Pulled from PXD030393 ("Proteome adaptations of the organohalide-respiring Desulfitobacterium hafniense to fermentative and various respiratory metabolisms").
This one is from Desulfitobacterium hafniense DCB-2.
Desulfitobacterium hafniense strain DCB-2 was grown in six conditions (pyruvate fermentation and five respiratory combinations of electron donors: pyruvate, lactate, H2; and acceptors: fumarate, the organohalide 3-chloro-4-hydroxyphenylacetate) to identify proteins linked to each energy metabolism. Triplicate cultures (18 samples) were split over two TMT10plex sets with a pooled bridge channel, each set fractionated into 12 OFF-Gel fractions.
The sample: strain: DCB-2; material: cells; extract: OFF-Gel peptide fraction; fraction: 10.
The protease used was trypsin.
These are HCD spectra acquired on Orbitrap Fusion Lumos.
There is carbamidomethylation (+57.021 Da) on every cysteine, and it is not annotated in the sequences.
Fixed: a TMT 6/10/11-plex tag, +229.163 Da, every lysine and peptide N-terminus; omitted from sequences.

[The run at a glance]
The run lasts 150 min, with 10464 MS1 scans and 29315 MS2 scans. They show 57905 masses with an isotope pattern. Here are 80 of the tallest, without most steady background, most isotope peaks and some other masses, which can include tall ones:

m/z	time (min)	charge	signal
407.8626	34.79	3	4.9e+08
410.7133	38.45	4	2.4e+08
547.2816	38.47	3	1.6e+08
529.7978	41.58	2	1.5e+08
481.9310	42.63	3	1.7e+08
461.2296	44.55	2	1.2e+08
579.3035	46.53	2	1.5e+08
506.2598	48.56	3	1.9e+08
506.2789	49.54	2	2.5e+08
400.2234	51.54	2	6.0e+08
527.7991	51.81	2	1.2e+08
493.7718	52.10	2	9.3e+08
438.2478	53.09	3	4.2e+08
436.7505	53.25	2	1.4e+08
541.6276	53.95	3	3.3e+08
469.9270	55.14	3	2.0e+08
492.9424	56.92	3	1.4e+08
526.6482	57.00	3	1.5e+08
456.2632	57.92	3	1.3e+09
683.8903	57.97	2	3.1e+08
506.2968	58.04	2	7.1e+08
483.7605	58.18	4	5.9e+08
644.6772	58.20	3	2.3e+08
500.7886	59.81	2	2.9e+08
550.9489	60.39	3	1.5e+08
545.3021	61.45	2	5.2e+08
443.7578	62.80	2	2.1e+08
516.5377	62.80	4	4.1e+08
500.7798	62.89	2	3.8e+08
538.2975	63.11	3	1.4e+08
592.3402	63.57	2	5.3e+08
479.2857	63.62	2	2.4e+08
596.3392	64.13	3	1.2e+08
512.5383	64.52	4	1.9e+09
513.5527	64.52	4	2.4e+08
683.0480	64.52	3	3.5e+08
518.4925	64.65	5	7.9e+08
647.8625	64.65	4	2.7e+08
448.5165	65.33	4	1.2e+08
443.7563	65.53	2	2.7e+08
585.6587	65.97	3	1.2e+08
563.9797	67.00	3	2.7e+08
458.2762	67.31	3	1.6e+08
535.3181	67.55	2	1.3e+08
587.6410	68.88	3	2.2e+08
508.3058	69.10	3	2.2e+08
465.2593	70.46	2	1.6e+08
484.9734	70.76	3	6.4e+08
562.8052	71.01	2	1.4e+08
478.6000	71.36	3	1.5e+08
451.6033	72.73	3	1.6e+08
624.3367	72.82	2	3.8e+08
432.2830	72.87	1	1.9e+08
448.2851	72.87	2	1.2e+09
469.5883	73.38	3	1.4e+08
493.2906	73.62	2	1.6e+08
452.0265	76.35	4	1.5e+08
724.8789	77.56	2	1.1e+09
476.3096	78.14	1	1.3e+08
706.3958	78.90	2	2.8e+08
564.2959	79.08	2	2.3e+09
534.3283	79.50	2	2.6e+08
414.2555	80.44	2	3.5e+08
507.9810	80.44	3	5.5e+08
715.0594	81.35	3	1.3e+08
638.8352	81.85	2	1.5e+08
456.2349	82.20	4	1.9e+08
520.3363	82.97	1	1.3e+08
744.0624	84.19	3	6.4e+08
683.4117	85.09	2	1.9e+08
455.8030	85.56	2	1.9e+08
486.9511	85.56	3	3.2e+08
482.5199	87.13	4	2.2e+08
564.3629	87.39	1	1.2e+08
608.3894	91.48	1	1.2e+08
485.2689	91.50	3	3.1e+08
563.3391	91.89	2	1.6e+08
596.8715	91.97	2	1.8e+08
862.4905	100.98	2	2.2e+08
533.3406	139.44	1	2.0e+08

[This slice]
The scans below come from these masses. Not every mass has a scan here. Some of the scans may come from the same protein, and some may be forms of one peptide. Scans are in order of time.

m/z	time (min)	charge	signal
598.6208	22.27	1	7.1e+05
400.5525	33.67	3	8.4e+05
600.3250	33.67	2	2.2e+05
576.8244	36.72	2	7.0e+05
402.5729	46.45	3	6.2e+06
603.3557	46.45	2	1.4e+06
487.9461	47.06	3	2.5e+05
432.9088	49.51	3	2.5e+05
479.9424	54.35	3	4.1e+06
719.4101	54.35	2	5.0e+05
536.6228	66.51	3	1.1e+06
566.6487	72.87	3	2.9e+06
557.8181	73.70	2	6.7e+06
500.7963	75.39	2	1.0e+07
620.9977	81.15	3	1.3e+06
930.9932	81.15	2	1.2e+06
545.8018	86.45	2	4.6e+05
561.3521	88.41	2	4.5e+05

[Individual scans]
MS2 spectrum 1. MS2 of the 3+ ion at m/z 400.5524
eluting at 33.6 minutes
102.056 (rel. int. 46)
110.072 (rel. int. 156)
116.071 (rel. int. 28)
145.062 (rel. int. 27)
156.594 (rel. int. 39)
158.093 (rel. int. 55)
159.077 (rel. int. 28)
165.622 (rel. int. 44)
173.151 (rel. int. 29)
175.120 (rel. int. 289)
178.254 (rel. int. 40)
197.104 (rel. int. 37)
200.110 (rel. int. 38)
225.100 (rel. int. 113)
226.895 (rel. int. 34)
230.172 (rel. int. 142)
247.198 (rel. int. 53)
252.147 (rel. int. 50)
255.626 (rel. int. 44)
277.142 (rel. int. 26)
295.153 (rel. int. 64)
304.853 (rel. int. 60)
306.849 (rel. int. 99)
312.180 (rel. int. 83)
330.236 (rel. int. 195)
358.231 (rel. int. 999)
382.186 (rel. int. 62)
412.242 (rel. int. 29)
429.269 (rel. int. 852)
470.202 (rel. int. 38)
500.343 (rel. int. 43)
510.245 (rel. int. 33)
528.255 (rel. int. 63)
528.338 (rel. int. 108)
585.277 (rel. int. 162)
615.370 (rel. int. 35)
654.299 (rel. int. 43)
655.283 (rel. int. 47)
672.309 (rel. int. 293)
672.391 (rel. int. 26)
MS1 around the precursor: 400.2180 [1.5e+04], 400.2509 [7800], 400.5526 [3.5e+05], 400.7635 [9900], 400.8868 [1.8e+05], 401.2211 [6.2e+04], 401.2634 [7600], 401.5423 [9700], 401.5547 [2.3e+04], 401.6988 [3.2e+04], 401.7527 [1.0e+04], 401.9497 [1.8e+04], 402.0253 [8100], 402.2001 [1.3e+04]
Likeliest peptide: QAVSGESHR
Conf.: 0.99
Annotated peaks: 102.056 imm E | 110.072 imm H | 145.062 int SG | 156.594 y2^2 | 158.093 y1-NH3 | 175.120 y1 | 197.104 int SH-CO | 200.110 y3^2 | 225.100 int SH | 230.172 tag ion | 255.626 y4-H2O^2 | 295.153 y2-NH3 | 312.180 y2 | 330.236 a1 | 358.231 b1 | 382.186 y3-NH3 | 412.242 b2-NH3 | 429.269 b2 | 500.343 a3 | 510.245 y4-H2O | 528.255 y4 | 528.338 b3 | 585.277 y5 | 615.370 b4 | 654.299 y6-H2O | 655.283 y6-NH3 | 672.309 y6 | 672.391 b5

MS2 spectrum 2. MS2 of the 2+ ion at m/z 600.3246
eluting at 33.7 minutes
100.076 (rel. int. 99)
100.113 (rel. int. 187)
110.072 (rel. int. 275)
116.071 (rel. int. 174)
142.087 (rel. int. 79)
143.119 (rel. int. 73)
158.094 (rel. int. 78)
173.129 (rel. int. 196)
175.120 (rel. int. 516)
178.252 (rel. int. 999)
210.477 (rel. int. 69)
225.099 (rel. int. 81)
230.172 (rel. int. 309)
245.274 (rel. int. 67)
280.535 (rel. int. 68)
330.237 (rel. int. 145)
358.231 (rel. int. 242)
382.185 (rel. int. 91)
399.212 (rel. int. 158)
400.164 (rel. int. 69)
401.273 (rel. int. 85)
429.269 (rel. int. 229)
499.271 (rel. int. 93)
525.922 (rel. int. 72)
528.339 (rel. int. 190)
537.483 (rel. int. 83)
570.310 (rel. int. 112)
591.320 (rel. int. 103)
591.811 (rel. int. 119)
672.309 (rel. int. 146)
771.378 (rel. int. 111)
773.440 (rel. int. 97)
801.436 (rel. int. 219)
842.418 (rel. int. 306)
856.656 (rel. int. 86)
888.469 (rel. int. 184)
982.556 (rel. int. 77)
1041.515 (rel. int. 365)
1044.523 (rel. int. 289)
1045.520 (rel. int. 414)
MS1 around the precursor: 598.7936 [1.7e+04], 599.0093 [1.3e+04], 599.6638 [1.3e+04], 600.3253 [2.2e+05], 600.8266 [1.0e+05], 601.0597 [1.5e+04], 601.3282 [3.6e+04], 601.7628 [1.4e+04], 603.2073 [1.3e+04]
Same neutral mass as scan 1, at another charge and at about the same time. Shared peaks include that scan's b1, b2, b3, y1 and y6.
Likeliest peptide: QAVSGESHR
Conf.: 0.99
Annotated peaks: 110.072 imm H | 158.094 y1-NH3 | 175.120 y1 | 225.099 int SH | 230.172 tag ion | 330.237 a1 | 358.231 b1 | 382.185 y3-NH3 | 399.212 y3 | 401.273 a2 | 429.269 b2 | 528.339 b3 | 591.320 parent-H2O^2 | 591.811 parent-NH3^2 | 672.309 y6 | 771.378 y7 | 773.440 a6 | 801.436 b6 | 842.418 y8 | 888.469 b7

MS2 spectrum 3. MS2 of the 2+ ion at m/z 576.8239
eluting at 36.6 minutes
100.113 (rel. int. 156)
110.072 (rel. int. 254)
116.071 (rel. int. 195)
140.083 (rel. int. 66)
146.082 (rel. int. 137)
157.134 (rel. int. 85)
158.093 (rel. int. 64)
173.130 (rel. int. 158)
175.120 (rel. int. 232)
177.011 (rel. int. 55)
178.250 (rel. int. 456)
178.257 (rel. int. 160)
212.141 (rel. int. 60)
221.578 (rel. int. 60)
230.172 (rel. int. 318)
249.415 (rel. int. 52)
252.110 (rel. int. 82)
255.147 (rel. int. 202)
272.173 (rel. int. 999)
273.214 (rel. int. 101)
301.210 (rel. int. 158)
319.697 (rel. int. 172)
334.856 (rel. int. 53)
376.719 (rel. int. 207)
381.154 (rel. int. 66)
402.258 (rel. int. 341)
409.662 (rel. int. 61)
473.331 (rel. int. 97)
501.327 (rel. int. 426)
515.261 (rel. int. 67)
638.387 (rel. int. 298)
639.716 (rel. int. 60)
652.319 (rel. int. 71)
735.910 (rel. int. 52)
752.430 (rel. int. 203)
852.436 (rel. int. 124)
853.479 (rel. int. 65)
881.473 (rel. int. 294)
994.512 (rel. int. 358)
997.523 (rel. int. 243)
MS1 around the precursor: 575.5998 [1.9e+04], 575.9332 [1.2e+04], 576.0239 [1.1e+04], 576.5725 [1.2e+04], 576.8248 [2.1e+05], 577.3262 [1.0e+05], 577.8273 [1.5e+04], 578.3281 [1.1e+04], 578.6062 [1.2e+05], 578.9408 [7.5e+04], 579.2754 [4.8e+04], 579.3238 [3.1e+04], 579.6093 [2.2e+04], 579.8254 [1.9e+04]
Likeliest peptide: ATVHNEPR
Conf.: 0.99
Annotated peaks: 110.072 imm H | 158.093 y1-NH3 | 175.120 y1 | 230.172 tag ion | 252.110 int HN | 255.147 y2-NH3 | 272.173 y2 | 273.214 a1 | 301.210 b1 | 319.697 b4^2 | 376.719 b5^2 | 381.154 int HNE | 402.258 b2 | 473.331 a3 | 501.327 b3 | 515.261 y4 | 638.387 b4 | 652.319 y5 | 752.430 b5 | 852.436 y7 | 853.479 a6 | 881.473 b6

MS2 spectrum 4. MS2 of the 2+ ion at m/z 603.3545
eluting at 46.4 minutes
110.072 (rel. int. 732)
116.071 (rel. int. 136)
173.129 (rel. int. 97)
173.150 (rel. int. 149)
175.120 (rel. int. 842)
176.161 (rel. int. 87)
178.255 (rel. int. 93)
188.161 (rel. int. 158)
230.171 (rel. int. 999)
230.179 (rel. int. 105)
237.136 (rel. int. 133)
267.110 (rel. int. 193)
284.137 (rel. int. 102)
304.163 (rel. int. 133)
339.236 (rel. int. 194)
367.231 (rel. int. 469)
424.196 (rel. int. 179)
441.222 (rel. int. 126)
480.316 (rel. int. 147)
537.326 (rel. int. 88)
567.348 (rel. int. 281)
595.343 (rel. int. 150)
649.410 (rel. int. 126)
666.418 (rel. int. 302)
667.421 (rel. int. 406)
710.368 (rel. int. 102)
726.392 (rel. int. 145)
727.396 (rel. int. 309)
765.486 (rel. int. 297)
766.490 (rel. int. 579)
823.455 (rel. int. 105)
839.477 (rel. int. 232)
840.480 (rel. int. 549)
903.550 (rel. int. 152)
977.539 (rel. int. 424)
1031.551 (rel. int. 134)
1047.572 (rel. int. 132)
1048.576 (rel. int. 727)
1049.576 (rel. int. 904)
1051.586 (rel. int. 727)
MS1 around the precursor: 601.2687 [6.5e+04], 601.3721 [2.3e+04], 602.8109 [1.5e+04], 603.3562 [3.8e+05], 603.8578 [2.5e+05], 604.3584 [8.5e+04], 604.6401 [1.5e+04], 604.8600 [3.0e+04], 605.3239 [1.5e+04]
Likeliest peptide: HLSVVHER
Conf.: 0.99
Annotated peaks: 110.072 imm H | 175.120 y1 | 230.171 tag ion | 304.163 y2 | 339.236 a1 | 367.231 b1 | 424.196 y3-NH3 | 441.222 y3 | 480.316 b2 | 567.348 b3 | 666.418 b4 | 726.392 y6 | 765.486 b5 | 839.477 y7

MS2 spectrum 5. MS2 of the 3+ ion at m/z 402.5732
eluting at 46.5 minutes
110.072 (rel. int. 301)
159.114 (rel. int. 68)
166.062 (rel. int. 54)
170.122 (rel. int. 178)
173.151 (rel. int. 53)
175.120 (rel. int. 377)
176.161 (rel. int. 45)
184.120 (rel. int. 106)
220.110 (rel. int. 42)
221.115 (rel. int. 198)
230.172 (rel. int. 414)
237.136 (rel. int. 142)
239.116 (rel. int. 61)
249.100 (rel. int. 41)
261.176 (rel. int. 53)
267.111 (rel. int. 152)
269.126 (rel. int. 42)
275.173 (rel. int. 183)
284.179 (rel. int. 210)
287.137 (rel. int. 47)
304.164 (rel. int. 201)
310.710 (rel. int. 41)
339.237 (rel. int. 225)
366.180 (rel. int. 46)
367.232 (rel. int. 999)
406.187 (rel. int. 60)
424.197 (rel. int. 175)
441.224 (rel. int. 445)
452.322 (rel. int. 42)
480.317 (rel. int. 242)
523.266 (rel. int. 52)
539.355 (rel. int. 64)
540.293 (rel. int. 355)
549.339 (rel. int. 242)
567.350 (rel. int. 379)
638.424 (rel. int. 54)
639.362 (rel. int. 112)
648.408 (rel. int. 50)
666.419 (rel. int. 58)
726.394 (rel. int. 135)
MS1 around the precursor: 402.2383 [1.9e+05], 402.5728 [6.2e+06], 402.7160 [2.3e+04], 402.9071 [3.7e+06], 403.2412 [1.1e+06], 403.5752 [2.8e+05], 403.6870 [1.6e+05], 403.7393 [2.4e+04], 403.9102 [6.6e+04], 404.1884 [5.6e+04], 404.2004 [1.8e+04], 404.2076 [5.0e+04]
Same neutral mass as scan 4, at another charge and at about the same time. Shared peaks include scan 4's b1, b2, b3, b4, y1, y2, y3 and y6.
Likeliest peptide: HLSVVHER
Conf.: 0.99
Annotated peaks: 110.072 imm H | 175.120 y1 | 184.120 b1^2 | 221.115 y3^2 | 230.172 tag ion | 237.136 int VH | 239.116 int HE-CO | 249.100 int HE-H2O | 267.111 int HE | 275.173 b3-H2O^2 | 284.179 b3^2 | 287.137 y2-NH3 | 304.164 y2 | 339.237 a1 | 366.180 int VHE | 367.232 b1 | 424.197 y3-NH3 | 441.224 y3 | 452.322 a2 | 480.317 b2 | 523.266 y4-NH3 | 539.355 a3 | 540.293 y4 | 549.339 b3-H2O | 567.350 b3 | 638.424 a4 | 639.362 y5 | 648.408 b4-H2O | 666.419 b4 | 726.394 y6

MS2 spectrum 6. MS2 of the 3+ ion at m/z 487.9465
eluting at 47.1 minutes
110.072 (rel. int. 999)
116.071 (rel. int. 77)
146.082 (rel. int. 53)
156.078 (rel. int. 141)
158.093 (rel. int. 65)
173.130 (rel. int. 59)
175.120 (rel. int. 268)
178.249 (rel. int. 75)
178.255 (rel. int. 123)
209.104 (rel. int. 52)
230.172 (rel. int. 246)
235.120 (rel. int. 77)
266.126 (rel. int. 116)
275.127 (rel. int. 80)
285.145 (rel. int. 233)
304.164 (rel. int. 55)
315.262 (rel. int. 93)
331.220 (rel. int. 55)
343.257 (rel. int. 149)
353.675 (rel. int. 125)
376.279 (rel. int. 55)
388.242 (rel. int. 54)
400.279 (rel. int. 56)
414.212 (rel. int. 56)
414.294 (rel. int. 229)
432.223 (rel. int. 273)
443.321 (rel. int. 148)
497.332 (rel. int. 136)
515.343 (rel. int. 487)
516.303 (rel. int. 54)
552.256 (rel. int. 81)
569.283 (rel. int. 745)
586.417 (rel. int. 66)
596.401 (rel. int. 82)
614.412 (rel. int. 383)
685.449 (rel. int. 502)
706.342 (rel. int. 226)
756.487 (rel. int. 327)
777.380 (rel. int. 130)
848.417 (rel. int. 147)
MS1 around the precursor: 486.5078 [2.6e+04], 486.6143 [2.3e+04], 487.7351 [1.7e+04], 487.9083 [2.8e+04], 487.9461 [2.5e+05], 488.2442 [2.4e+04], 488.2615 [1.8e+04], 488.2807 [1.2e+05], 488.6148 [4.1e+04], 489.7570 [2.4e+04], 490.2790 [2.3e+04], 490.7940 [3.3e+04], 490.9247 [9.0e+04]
Likeliest peptide: IATVAAHHQER
Conf.: 0.75
Annotated peaks: 110.072 imm H | 158.093 y1-NH3 | 175.120 y1 | 209.104 int AH | 230.172 tag ion | 266.126 int HQ | 275.127 int HH | 285.145 y4^2 | 304.164 y2 | 315.262 a1 | 343.257 b1 | 353.675 y5^2 | 414.212 y3-H2O | 414.294 b2 | 432.223 y3 | 497.332 b3-H2O | 515.343 b3 | 552.256 y4-NH3 | 569.283 y4 | 586.417 a4 | 596.401 b4-H2O | 614.412 b4 | 685.449 b5 | 706.342 y5 | 756.487 b6 | 777.380 y6 | 848.417 y7

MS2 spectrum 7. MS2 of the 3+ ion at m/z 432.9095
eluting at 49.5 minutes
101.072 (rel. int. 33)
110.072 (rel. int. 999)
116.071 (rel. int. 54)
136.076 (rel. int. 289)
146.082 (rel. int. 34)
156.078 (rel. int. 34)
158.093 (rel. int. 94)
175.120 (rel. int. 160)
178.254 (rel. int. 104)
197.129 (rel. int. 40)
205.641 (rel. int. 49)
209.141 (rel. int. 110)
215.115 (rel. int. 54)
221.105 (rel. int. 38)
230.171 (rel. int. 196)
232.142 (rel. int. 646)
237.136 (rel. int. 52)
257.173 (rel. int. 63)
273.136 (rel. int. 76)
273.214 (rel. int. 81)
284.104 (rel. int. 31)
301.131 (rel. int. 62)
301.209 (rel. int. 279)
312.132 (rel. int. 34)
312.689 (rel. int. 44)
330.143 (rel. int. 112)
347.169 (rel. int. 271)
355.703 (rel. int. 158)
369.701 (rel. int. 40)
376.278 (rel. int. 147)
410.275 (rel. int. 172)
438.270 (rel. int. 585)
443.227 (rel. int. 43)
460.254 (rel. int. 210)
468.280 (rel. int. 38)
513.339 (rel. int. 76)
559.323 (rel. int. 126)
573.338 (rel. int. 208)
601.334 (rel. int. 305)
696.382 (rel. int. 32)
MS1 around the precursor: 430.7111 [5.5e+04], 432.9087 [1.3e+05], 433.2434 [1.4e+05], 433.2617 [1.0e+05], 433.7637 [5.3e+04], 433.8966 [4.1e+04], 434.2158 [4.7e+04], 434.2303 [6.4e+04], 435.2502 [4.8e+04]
Likeliest peptide: AHYHVLN(deam)GR
Conf.: 0.99
Annotated peaks: 110.072 imm H | 136.076 imm Y | 158.093 y1-NH3 | 175.120 y1 | 209.141 int HV-CO | 215.115 y2-NH3 | 230.171 tag ion | 232.142 y2 | 237.136 int HV | 273.136 int HY-CO | 273.214 a1 | 301.131 int HY | 301.209 b1 | 330.143 y3-NH3 | 347.169 y3 | 369.701 b4^2 | 410.275 a2 | 438.270 b2 | 443.227 y4-NH3 | 460.254 y4 | 559.323 y5 | 573.338 a3 | 601.334 b3 | 696.382 y6

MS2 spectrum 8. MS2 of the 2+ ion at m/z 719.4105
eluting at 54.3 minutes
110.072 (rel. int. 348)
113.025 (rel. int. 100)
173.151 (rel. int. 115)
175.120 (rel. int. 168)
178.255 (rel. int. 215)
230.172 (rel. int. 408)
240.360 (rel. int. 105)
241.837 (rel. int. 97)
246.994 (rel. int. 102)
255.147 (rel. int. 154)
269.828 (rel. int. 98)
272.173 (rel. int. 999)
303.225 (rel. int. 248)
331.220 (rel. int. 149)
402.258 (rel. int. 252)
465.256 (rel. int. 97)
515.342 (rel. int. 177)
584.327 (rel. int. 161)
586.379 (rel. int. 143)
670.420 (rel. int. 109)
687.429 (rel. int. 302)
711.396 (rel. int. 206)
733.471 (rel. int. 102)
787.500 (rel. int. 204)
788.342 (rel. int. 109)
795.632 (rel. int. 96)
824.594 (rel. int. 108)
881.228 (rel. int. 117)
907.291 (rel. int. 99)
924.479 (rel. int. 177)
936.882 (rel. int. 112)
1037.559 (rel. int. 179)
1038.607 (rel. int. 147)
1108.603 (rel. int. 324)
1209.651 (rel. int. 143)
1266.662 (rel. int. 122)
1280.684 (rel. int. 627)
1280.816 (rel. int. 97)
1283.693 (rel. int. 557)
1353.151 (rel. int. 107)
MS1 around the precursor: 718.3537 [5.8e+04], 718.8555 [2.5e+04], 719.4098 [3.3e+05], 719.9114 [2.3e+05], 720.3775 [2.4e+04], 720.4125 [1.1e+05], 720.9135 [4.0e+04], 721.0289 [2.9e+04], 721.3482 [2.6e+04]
Relative to scan 3, this peptide measures about 285.17 Da heavier. Recurring here: that scan's y1 and y2. Shifted by that mass: that scan's b1 to 586.379 (b4 here), b2 to 687.429 (b5 here).
Likeliest peptide: TALATVHNEPR
Conf.: 0.99
Annotated peaks: 110.072 imm H | 175.120 y1 | 230.172 tag ion | 255.147 y2-NH3 | 272.173 y2 | 303.225 a1 | 331.220 b1 | 402.258 b2 | 515.342 b3 | 586.379 b4 | 687.429 b5

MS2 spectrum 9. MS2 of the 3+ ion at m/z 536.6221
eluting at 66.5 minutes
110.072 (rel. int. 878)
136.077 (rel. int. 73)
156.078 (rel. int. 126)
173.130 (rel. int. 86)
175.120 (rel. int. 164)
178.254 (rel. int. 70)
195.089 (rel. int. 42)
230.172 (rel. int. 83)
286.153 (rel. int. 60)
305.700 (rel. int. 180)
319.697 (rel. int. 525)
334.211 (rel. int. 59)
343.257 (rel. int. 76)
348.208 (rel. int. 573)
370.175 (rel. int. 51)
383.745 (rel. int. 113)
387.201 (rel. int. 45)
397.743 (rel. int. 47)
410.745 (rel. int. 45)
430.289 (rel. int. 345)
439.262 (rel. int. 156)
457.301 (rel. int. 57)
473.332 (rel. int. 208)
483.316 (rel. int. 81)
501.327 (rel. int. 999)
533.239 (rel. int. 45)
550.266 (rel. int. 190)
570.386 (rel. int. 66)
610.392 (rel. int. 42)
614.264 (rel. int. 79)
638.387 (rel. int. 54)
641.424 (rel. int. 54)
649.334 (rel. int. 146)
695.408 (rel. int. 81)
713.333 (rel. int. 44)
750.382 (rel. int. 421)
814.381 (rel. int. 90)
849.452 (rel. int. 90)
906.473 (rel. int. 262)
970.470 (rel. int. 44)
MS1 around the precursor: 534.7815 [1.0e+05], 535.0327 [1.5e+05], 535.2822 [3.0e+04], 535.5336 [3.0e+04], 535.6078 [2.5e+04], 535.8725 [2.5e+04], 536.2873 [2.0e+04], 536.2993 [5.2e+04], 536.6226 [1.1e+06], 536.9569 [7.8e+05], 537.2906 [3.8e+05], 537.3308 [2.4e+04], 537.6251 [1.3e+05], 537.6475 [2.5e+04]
Likeliest peptide: LSAHGVTVYM(ox)ER
Conf.: 0.99
Annotated peaks: 110.072 imm H | 136.077 imm Y | 175.120 y1 | 195.089 int HG | 230.172 tag ion | 286.153 y2-H2O | 319.697 b4^2 | 343.257 b1 | 348.208 b5^2 | 387.201 y3-CH4SO | 397.743 b6^2 | 430.289 b2 | 439.262 b7-H2O^2 | 473.332 a3 | 483.316 b3-H2O | 501.327 b3 | 550.266 y4-CH4SO | 610.392 a4 | 614.264 y4 | 638.387 b4 | 649.334 y5-CH4SO | 695.408 b5 | 713.333 y5 | 750.382 y6-CH4SO | 814.381 y6 | 849.452 y7-CH4SO | 906.473 y8-CH4SO | 970.470 y8

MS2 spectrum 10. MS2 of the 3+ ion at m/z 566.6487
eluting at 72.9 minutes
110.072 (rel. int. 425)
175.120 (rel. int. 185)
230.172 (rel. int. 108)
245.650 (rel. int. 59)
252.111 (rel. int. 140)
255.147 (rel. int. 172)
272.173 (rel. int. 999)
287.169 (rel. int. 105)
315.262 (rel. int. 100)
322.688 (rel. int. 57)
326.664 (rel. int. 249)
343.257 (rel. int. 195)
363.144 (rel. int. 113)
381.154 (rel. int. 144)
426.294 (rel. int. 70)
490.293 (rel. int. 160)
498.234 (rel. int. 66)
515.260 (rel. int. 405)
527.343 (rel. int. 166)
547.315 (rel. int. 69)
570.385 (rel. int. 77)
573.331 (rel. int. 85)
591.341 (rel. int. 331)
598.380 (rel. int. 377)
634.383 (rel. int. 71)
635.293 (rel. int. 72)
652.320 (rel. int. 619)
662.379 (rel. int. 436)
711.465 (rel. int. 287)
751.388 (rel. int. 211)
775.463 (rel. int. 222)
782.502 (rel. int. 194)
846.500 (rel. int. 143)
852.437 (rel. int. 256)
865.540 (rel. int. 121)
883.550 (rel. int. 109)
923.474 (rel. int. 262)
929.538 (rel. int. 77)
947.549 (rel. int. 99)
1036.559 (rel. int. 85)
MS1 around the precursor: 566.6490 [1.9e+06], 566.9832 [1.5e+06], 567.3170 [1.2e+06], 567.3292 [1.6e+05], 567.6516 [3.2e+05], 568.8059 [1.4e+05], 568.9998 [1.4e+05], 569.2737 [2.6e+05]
Relative to scan 8, this peptide measures about 260.12 Da heavier. Recurring here: scan 8's y1 and y2. Shifted by that mass: scan 8's b1 to 591.341 (b3 here), b2 to 662.379 (b4 here), b3 to 775.463 (b5 here), b4 to 846.500 (b6 here), b5 to 947.549 (b7 here).
Likeliest peptide: LM(ox)TALATVHNEPR
Conf.: 0.99
Annotated peaks: 110.072 imm H | 175.120 y1 | 230.172 tag ion | 252.111 int HN | 255.147 y2-NH3 | 272.173 y2 | 315.262 a1 | 326.664 y5^2 | 343.257 b1 | 363.144 int HNE-H2O | 381.154 int HNE | 426.294 b2-CH4SO | 490.293 b2 | 498.234 y4-NH3 | 515.260 y4 | 527.343 b3-CH4SO | 573.331 b3-H2O | 591.341 b3 | 598.380 b4-CH4SO | 634.383 a4 | 635.293 y5-NH3 | 652.320 y5 | 662.379 b4 | 711.465 b5-CH4SO | 751.388 y6 | 775.463 b5 | 782.502 b6-CH4SO | 846.500 b6 | 852.437 y7 | 883.550 b7-CH4SO | 923.474 y8 | 929.538 b7-H2O | 947.549 b7 | 1036.559 y9

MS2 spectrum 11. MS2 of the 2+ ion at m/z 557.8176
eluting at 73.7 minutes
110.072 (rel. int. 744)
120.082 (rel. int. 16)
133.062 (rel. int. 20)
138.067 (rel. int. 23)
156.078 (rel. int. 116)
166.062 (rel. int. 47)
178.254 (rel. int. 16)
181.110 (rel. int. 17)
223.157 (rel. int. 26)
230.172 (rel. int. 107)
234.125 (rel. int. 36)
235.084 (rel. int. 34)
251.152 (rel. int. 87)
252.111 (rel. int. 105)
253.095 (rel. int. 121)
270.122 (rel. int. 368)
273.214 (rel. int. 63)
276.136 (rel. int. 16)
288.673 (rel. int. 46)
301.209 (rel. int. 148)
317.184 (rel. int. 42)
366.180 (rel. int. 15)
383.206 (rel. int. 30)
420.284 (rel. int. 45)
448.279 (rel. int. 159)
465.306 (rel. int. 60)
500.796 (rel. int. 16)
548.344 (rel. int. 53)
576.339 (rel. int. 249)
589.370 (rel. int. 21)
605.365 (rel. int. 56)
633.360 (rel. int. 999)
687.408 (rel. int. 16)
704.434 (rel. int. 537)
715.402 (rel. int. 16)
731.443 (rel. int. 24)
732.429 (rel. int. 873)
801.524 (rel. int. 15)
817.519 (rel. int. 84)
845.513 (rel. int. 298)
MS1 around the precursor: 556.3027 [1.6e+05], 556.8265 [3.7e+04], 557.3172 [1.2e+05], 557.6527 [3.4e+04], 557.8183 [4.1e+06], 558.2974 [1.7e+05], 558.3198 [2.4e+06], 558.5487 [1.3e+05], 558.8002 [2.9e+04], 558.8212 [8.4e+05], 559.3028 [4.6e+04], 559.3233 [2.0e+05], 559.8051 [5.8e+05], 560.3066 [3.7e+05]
Likeliest peptide: AFQGVIHN
Conf.: 0.99
Annotated peaks: 110.072 imm H | 120.082 imm F | 133.062 y1 | 223.157 int IH-CO | 230.172 tag ion | 251.152 int IH | 252.111 y2-H2O | 253.095 y2-NH3 | 270.122 y2 | 273.214 a1 | 276.136 int FQ | 301.209 b1 | 366.180 y3-NH3 | 383.206 y3 | 420.284 a2 | 448.279 b2 | 548.344 a3 | 576.339 b3 | 605.365 a4 | 633.360 b4 | 704.434 a5 | 715.402 b5-NH3 | 732.429 b5 | 817.519 a6 | 845.513 b6

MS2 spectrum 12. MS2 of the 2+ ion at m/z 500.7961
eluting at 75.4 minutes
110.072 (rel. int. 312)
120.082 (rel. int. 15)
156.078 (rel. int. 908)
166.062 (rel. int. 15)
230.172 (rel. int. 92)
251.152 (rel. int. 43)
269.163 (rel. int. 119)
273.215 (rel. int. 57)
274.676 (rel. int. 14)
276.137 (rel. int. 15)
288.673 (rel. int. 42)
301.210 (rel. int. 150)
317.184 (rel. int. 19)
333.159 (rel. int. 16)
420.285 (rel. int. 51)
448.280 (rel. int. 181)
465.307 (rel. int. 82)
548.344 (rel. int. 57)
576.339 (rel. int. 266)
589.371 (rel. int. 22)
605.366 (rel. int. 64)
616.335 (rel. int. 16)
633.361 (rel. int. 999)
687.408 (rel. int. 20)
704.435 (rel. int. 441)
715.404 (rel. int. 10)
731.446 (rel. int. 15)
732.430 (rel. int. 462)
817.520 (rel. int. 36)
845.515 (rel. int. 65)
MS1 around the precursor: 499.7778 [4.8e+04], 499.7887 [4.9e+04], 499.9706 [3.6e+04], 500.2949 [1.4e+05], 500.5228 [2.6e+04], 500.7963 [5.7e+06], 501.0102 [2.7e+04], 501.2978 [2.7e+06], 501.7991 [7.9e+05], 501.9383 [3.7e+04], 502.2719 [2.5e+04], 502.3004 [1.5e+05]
Relative to scan 11, this peptide measures about 114.04 Da lighter. The peaks in common include scan 11's b1, b2, b3, b4, b5 and b6. Shifted by that mass: that scan's y2 to 156.078 (y1 here), y3 to 269.163 (y2 here).
Likeliest peptide: AFQGVIH
Conf.: 0.99
Annotated peaks: 110.072 imm H | 120.082 imm F | 156.078 y1 | 230.172 tag ion | 251.152 y2-H2O | 269.163 y2 | 273.215 a1 | 276.137 int FQ | 301.210 b1 | 333.159 int FQG | 420.285 a2 | 448.280 b2 | 548.344 a3 | 576.339 b3 | 605.366 a4 | 616.335 b4-NH3 | 633.361 b4 | 704.435 a5 | 715.404 b5-NH3 | 732.430 b5 | 817.520 a6 | 845.515 b6

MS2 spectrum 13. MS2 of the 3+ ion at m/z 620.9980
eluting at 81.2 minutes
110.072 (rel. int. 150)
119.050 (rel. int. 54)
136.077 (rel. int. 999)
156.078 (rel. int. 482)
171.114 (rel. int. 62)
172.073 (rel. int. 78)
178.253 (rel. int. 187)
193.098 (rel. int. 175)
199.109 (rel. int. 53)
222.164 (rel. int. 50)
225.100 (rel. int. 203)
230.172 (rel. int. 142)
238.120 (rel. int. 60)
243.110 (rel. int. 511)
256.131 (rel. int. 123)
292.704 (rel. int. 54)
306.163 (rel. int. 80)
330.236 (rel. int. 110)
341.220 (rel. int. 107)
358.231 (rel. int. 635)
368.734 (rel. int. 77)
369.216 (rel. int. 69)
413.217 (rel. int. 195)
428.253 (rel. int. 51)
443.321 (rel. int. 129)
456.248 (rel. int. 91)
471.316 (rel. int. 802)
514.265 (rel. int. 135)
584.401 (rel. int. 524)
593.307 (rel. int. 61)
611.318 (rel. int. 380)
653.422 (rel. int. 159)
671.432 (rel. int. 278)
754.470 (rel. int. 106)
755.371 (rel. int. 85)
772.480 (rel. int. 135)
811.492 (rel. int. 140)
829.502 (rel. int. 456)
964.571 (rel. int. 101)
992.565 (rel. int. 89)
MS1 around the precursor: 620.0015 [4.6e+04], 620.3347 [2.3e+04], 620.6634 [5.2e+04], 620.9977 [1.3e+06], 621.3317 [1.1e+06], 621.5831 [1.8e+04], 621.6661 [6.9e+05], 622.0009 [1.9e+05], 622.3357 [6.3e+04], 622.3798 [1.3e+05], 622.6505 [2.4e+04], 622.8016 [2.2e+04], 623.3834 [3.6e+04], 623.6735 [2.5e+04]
Likeliest peptide: QILSTGYNGSPTGLSH
Conf.: 0.99
Annotated peaks: 110.072 imm H | 136.077 imm Y | 156.078 y1 | 171.114 int GL | 172.073 int NG | 199.109 int PT | 225.100 y2-H2O | 230.172 tag ion | 238.120 int PTG-H2O | 243.110 y2 | 256.131 int PTG | 306.163 y6^2 | 330.236 a1 | 358.231 b1 | 369.216 int PTGL | 413.217 y4 | 443.321 a2 | 456.248 int PTGLS | 471.316 b2 | 514.265 y5 | 584.401 b3 | 593.307 y6-H2O | 611.318 y6 | 653.422 b4-H2O | 671.432 b4 | 754.470 b5-H2O | 755.371 y8 | 772.480 b5 | 811.492 b6-H2O | 829.502 b6 | 964.571 a7 | 992.565 b7

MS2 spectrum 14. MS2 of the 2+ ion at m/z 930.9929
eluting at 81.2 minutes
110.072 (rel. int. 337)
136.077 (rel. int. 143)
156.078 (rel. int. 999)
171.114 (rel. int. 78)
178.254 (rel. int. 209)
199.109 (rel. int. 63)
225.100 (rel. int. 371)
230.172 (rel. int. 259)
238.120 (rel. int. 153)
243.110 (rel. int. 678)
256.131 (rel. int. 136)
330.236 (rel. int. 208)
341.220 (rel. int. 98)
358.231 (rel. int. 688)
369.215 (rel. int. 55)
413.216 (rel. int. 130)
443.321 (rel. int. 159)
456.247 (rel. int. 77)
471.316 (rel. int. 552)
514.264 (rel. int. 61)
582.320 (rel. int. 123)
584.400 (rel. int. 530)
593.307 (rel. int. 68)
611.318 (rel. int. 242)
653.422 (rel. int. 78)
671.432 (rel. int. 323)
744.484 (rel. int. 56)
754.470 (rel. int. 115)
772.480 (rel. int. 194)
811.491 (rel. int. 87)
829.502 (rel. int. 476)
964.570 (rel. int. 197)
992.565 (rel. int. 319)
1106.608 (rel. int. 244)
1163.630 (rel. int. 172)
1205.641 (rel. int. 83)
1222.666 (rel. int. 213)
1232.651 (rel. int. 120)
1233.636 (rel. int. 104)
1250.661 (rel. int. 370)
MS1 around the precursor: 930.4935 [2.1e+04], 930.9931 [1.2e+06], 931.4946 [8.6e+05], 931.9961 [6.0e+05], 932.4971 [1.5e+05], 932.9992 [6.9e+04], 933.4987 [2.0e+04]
The same neutral mass as scan 13, in a different charge state and at about the same time. Shared peaks include scan 13's b5, b6, b7, y1, y2, y4, y5 and y6.
Likeliest peptide: QILSTGYNGSPTGLSH
Conf.: 0.99
Annotated peaks: 110.072 imm H | 136.077 imm Y | 156.078 y1 | 171.114 int GL | 199.109 int PT | 225.100 y2-H2O | 230.172 tag ion | 238.120 int PTG-H2O | 243.110 y2 | 256.131 int PTG | 330.236 a1 | 358.231 b1 | 369.215 int PTGL | 413.216 y4 | 443.321 a2 | 456.247 int PTGLS | 471.316 b2 | 514.264 y5 | 584.400 b3 | 593.307 y6-H2O | 611.318 y6 | 653.422 b4-H2O | 671.432 b4 | 744.484 a5 | 754.470 b5-H2O | 772.480 b5 | 811.491 b6-H2O | 829.502 b6 | 964.570 a7 | 992.565 b7 | 1106.608 b8 | 1163.630 b9 | 1222.666 a10 | 1232.651 b10-H2O | 1233.636 b10-NH3 | 1250.661 b10

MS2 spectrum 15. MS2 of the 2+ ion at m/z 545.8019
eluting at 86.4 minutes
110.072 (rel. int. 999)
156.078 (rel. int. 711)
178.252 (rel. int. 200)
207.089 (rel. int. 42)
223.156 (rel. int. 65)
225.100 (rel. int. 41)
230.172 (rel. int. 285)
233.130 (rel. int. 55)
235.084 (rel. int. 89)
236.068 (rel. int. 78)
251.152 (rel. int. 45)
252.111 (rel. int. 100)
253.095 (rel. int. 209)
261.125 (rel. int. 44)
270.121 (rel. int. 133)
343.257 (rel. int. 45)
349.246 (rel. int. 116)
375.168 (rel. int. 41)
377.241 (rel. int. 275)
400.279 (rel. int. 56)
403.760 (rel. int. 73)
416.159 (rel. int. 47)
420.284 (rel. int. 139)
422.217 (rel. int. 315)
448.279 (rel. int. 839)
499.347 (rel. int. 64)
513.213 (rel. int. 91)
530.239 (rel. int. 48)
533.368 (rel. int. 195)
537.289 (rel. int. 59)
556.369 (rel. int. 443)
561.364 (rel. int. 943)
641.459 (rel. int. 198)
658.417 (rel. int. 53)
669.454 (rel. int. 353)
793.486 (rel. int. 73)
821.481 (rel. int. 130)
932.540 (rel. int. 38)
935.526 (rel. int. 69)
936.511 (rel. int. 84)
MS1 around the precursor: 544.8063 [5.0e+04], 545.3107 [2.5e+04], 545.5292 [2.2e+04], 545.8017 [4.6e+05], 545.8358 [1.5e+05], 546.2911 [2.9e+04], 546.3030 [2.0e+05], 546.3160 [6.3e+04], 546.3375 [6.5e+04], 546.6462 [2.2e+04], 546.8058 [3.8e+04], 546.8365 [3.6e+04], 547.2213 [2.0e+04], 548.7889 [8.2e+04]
Likeliest peptide: FALPYNH
Conf.: 0.99
Annotated peaks: 110.072 imm H | 156.078 y1 | 230.172 tag ion | 233.130 int PY-CO | 252.111 y2-H2O | 253.095 y2-NH3 | 261.125 int PY | 270.121 y2 | 349.246 a1 | 375.168 int PYN | 377.241 b1 | 416.159 y3-NH3 | 420.284 a2 | 448.279 b2 | 513.213 y4-NH3 | 530.239 y4 | 533.368 a3 | 537.289 parent-NH3^2 | 561.364 b3 | 658.417 b4 | 793.486 a5 | 821.481 b5 | 935.526 b6

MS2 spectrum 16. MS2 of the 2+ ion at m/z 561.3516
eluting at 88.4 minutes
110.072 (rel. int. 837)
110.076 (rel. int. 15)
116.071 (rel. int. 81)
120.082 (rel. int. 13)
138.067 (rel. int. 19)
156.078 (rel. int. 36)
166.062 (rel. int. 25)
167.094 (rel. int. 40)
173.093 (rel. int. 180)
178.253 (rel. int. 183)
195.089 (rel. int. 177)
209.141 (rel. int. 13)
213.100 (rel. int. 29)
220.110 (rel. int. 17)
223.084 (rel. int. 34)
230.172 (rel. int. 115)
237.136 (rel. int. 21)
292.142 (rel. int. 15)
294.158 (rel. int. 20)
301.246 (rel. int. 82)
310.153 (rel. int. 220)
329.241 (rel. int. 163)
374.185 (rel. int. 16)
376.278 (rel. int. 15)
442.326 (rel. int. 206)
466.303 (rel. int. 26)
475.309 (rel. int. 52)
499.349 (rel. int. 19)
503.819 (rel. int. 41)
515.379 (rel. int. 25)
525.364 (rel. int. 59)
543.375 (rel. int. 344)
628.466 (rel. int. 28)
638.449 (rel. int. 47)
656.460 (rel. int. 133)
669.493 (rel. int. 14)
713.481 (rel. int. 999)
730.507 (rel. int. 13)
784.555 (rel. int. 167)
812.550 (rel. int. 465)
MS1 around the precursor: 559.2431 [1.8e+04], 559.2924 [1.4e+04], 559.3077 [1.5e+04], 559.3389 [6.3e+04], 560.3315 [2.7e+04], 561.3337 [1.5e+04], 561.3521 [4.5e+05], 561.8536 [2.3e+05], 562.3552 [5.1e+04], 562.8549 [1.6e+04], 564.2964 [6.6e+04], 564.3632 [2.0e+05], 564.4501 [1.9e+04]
Likeliest peptide: VLTIGVHGP
Conf.: 0.99
Annotated peaks: 110.072 imm H | 116.071 y1 | 167.094 int HG-CO | 173.093 y2 | 195.089 int HG | 209.141 int VH-CO | 230.172 tag ion | 237.136 int VH | 292.142 y3-H2O | 294.158 int GVH | 301.246 a1 | 310.153 y3 | 329.241 b1 | 442.326 b2 | 466.303 b7-H2O^2 | 475.309 b7^2 | 503.819 b8^2 | 515.379 a3 | 525.364 b3-H2O | 543.375 b3 | 628.466 a4 | 638.449 b4-H2O | 656.460 b4 | 713.481 b5 | 784.555 a6 | 812.550 b6

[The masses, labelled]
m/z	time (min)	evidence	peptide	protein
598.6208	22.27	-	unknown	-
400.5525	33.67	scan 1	QAVSGESHR	LUD domain-containing protein (B8G046)
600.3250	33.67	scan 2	QAVSGESHR	LUD domain-containing protein (B8G046)
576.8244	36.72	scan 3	ATVHNEPR	LUD domain-containing protein (B8G046)
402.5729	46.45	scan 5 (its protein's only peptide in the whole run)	HLSVVHER	Flagellar assembly protein FliH (B8FTR4) (rests on one peptide)
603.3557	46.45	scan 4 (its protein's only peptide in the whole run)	HLSVVHER	Flagellar assembly protein FliH (B8FTR4) (rests on one peptide)
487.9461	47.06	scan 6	IATVAAHHQER (uncertain)	-
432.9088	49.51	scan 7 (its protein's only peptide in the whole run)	AHYHVLN(deam)GR	Circadian input-output histidine kinase CikA (B8FWP4) (rests on one peptide)
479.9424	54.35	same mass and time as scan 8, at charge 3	TALATVHNEPR	LUD domain-containing protein (B8G046)
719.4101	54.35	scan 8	TALATVHNEPR	LUD domain-containing protein (B8G046)
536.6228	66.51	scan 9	LSAHGVTVYM(ox)ER	LUD domain-containing protein (B8G046)
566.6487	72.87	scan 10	LM(ox)TALATVHNEPR	LUD domain-containing protein (B8G046)
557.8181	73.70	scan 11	AFQGVIHN	Methyl-accepting chemotaxis sensory transducer (B8G0T2)
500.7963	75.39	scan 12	AFQGVIH	Methyl-accepting chemotaxis sensory transducer (B8G0T2)
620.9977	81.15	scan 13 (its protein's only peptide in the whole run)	QILSTGYNGSPTGLSH	CMP/dCMP deaminase zinc-binding (B8FZ67) (rests on one peptide)
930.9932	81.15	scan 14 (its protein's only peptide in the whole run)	QILSTGYNGSPTGLSH	CMP/dCMP deaminase zinc-binding (B8FZ67) (rests on one peptide)
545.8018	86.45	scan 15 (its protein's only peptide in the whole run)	FALPYNH	Transcriptional regulator, AbiEi antitoxin, Type IV TA system (B8FXQ1) (rests on one peptide)
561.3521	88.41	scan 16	VLTIGVHGP	LUD domain-containing protein (B8G046)

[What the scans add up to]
- Scans 1, 2, 3, 8, 9, 10 and 16: 6 peptides of LUD domain-containing protein (Dhaf_3084, B8G046). These scans cover residues 16-24, 64-75, 132-144 and 164-172 of its 191 residues.
- Scans 11 and 12: 2 peptides of Methyl-accepting chemotaxis sensory transducer (Dhaf_0283, B8G0T2). These scans cover residues 222-229 of its 541 residues.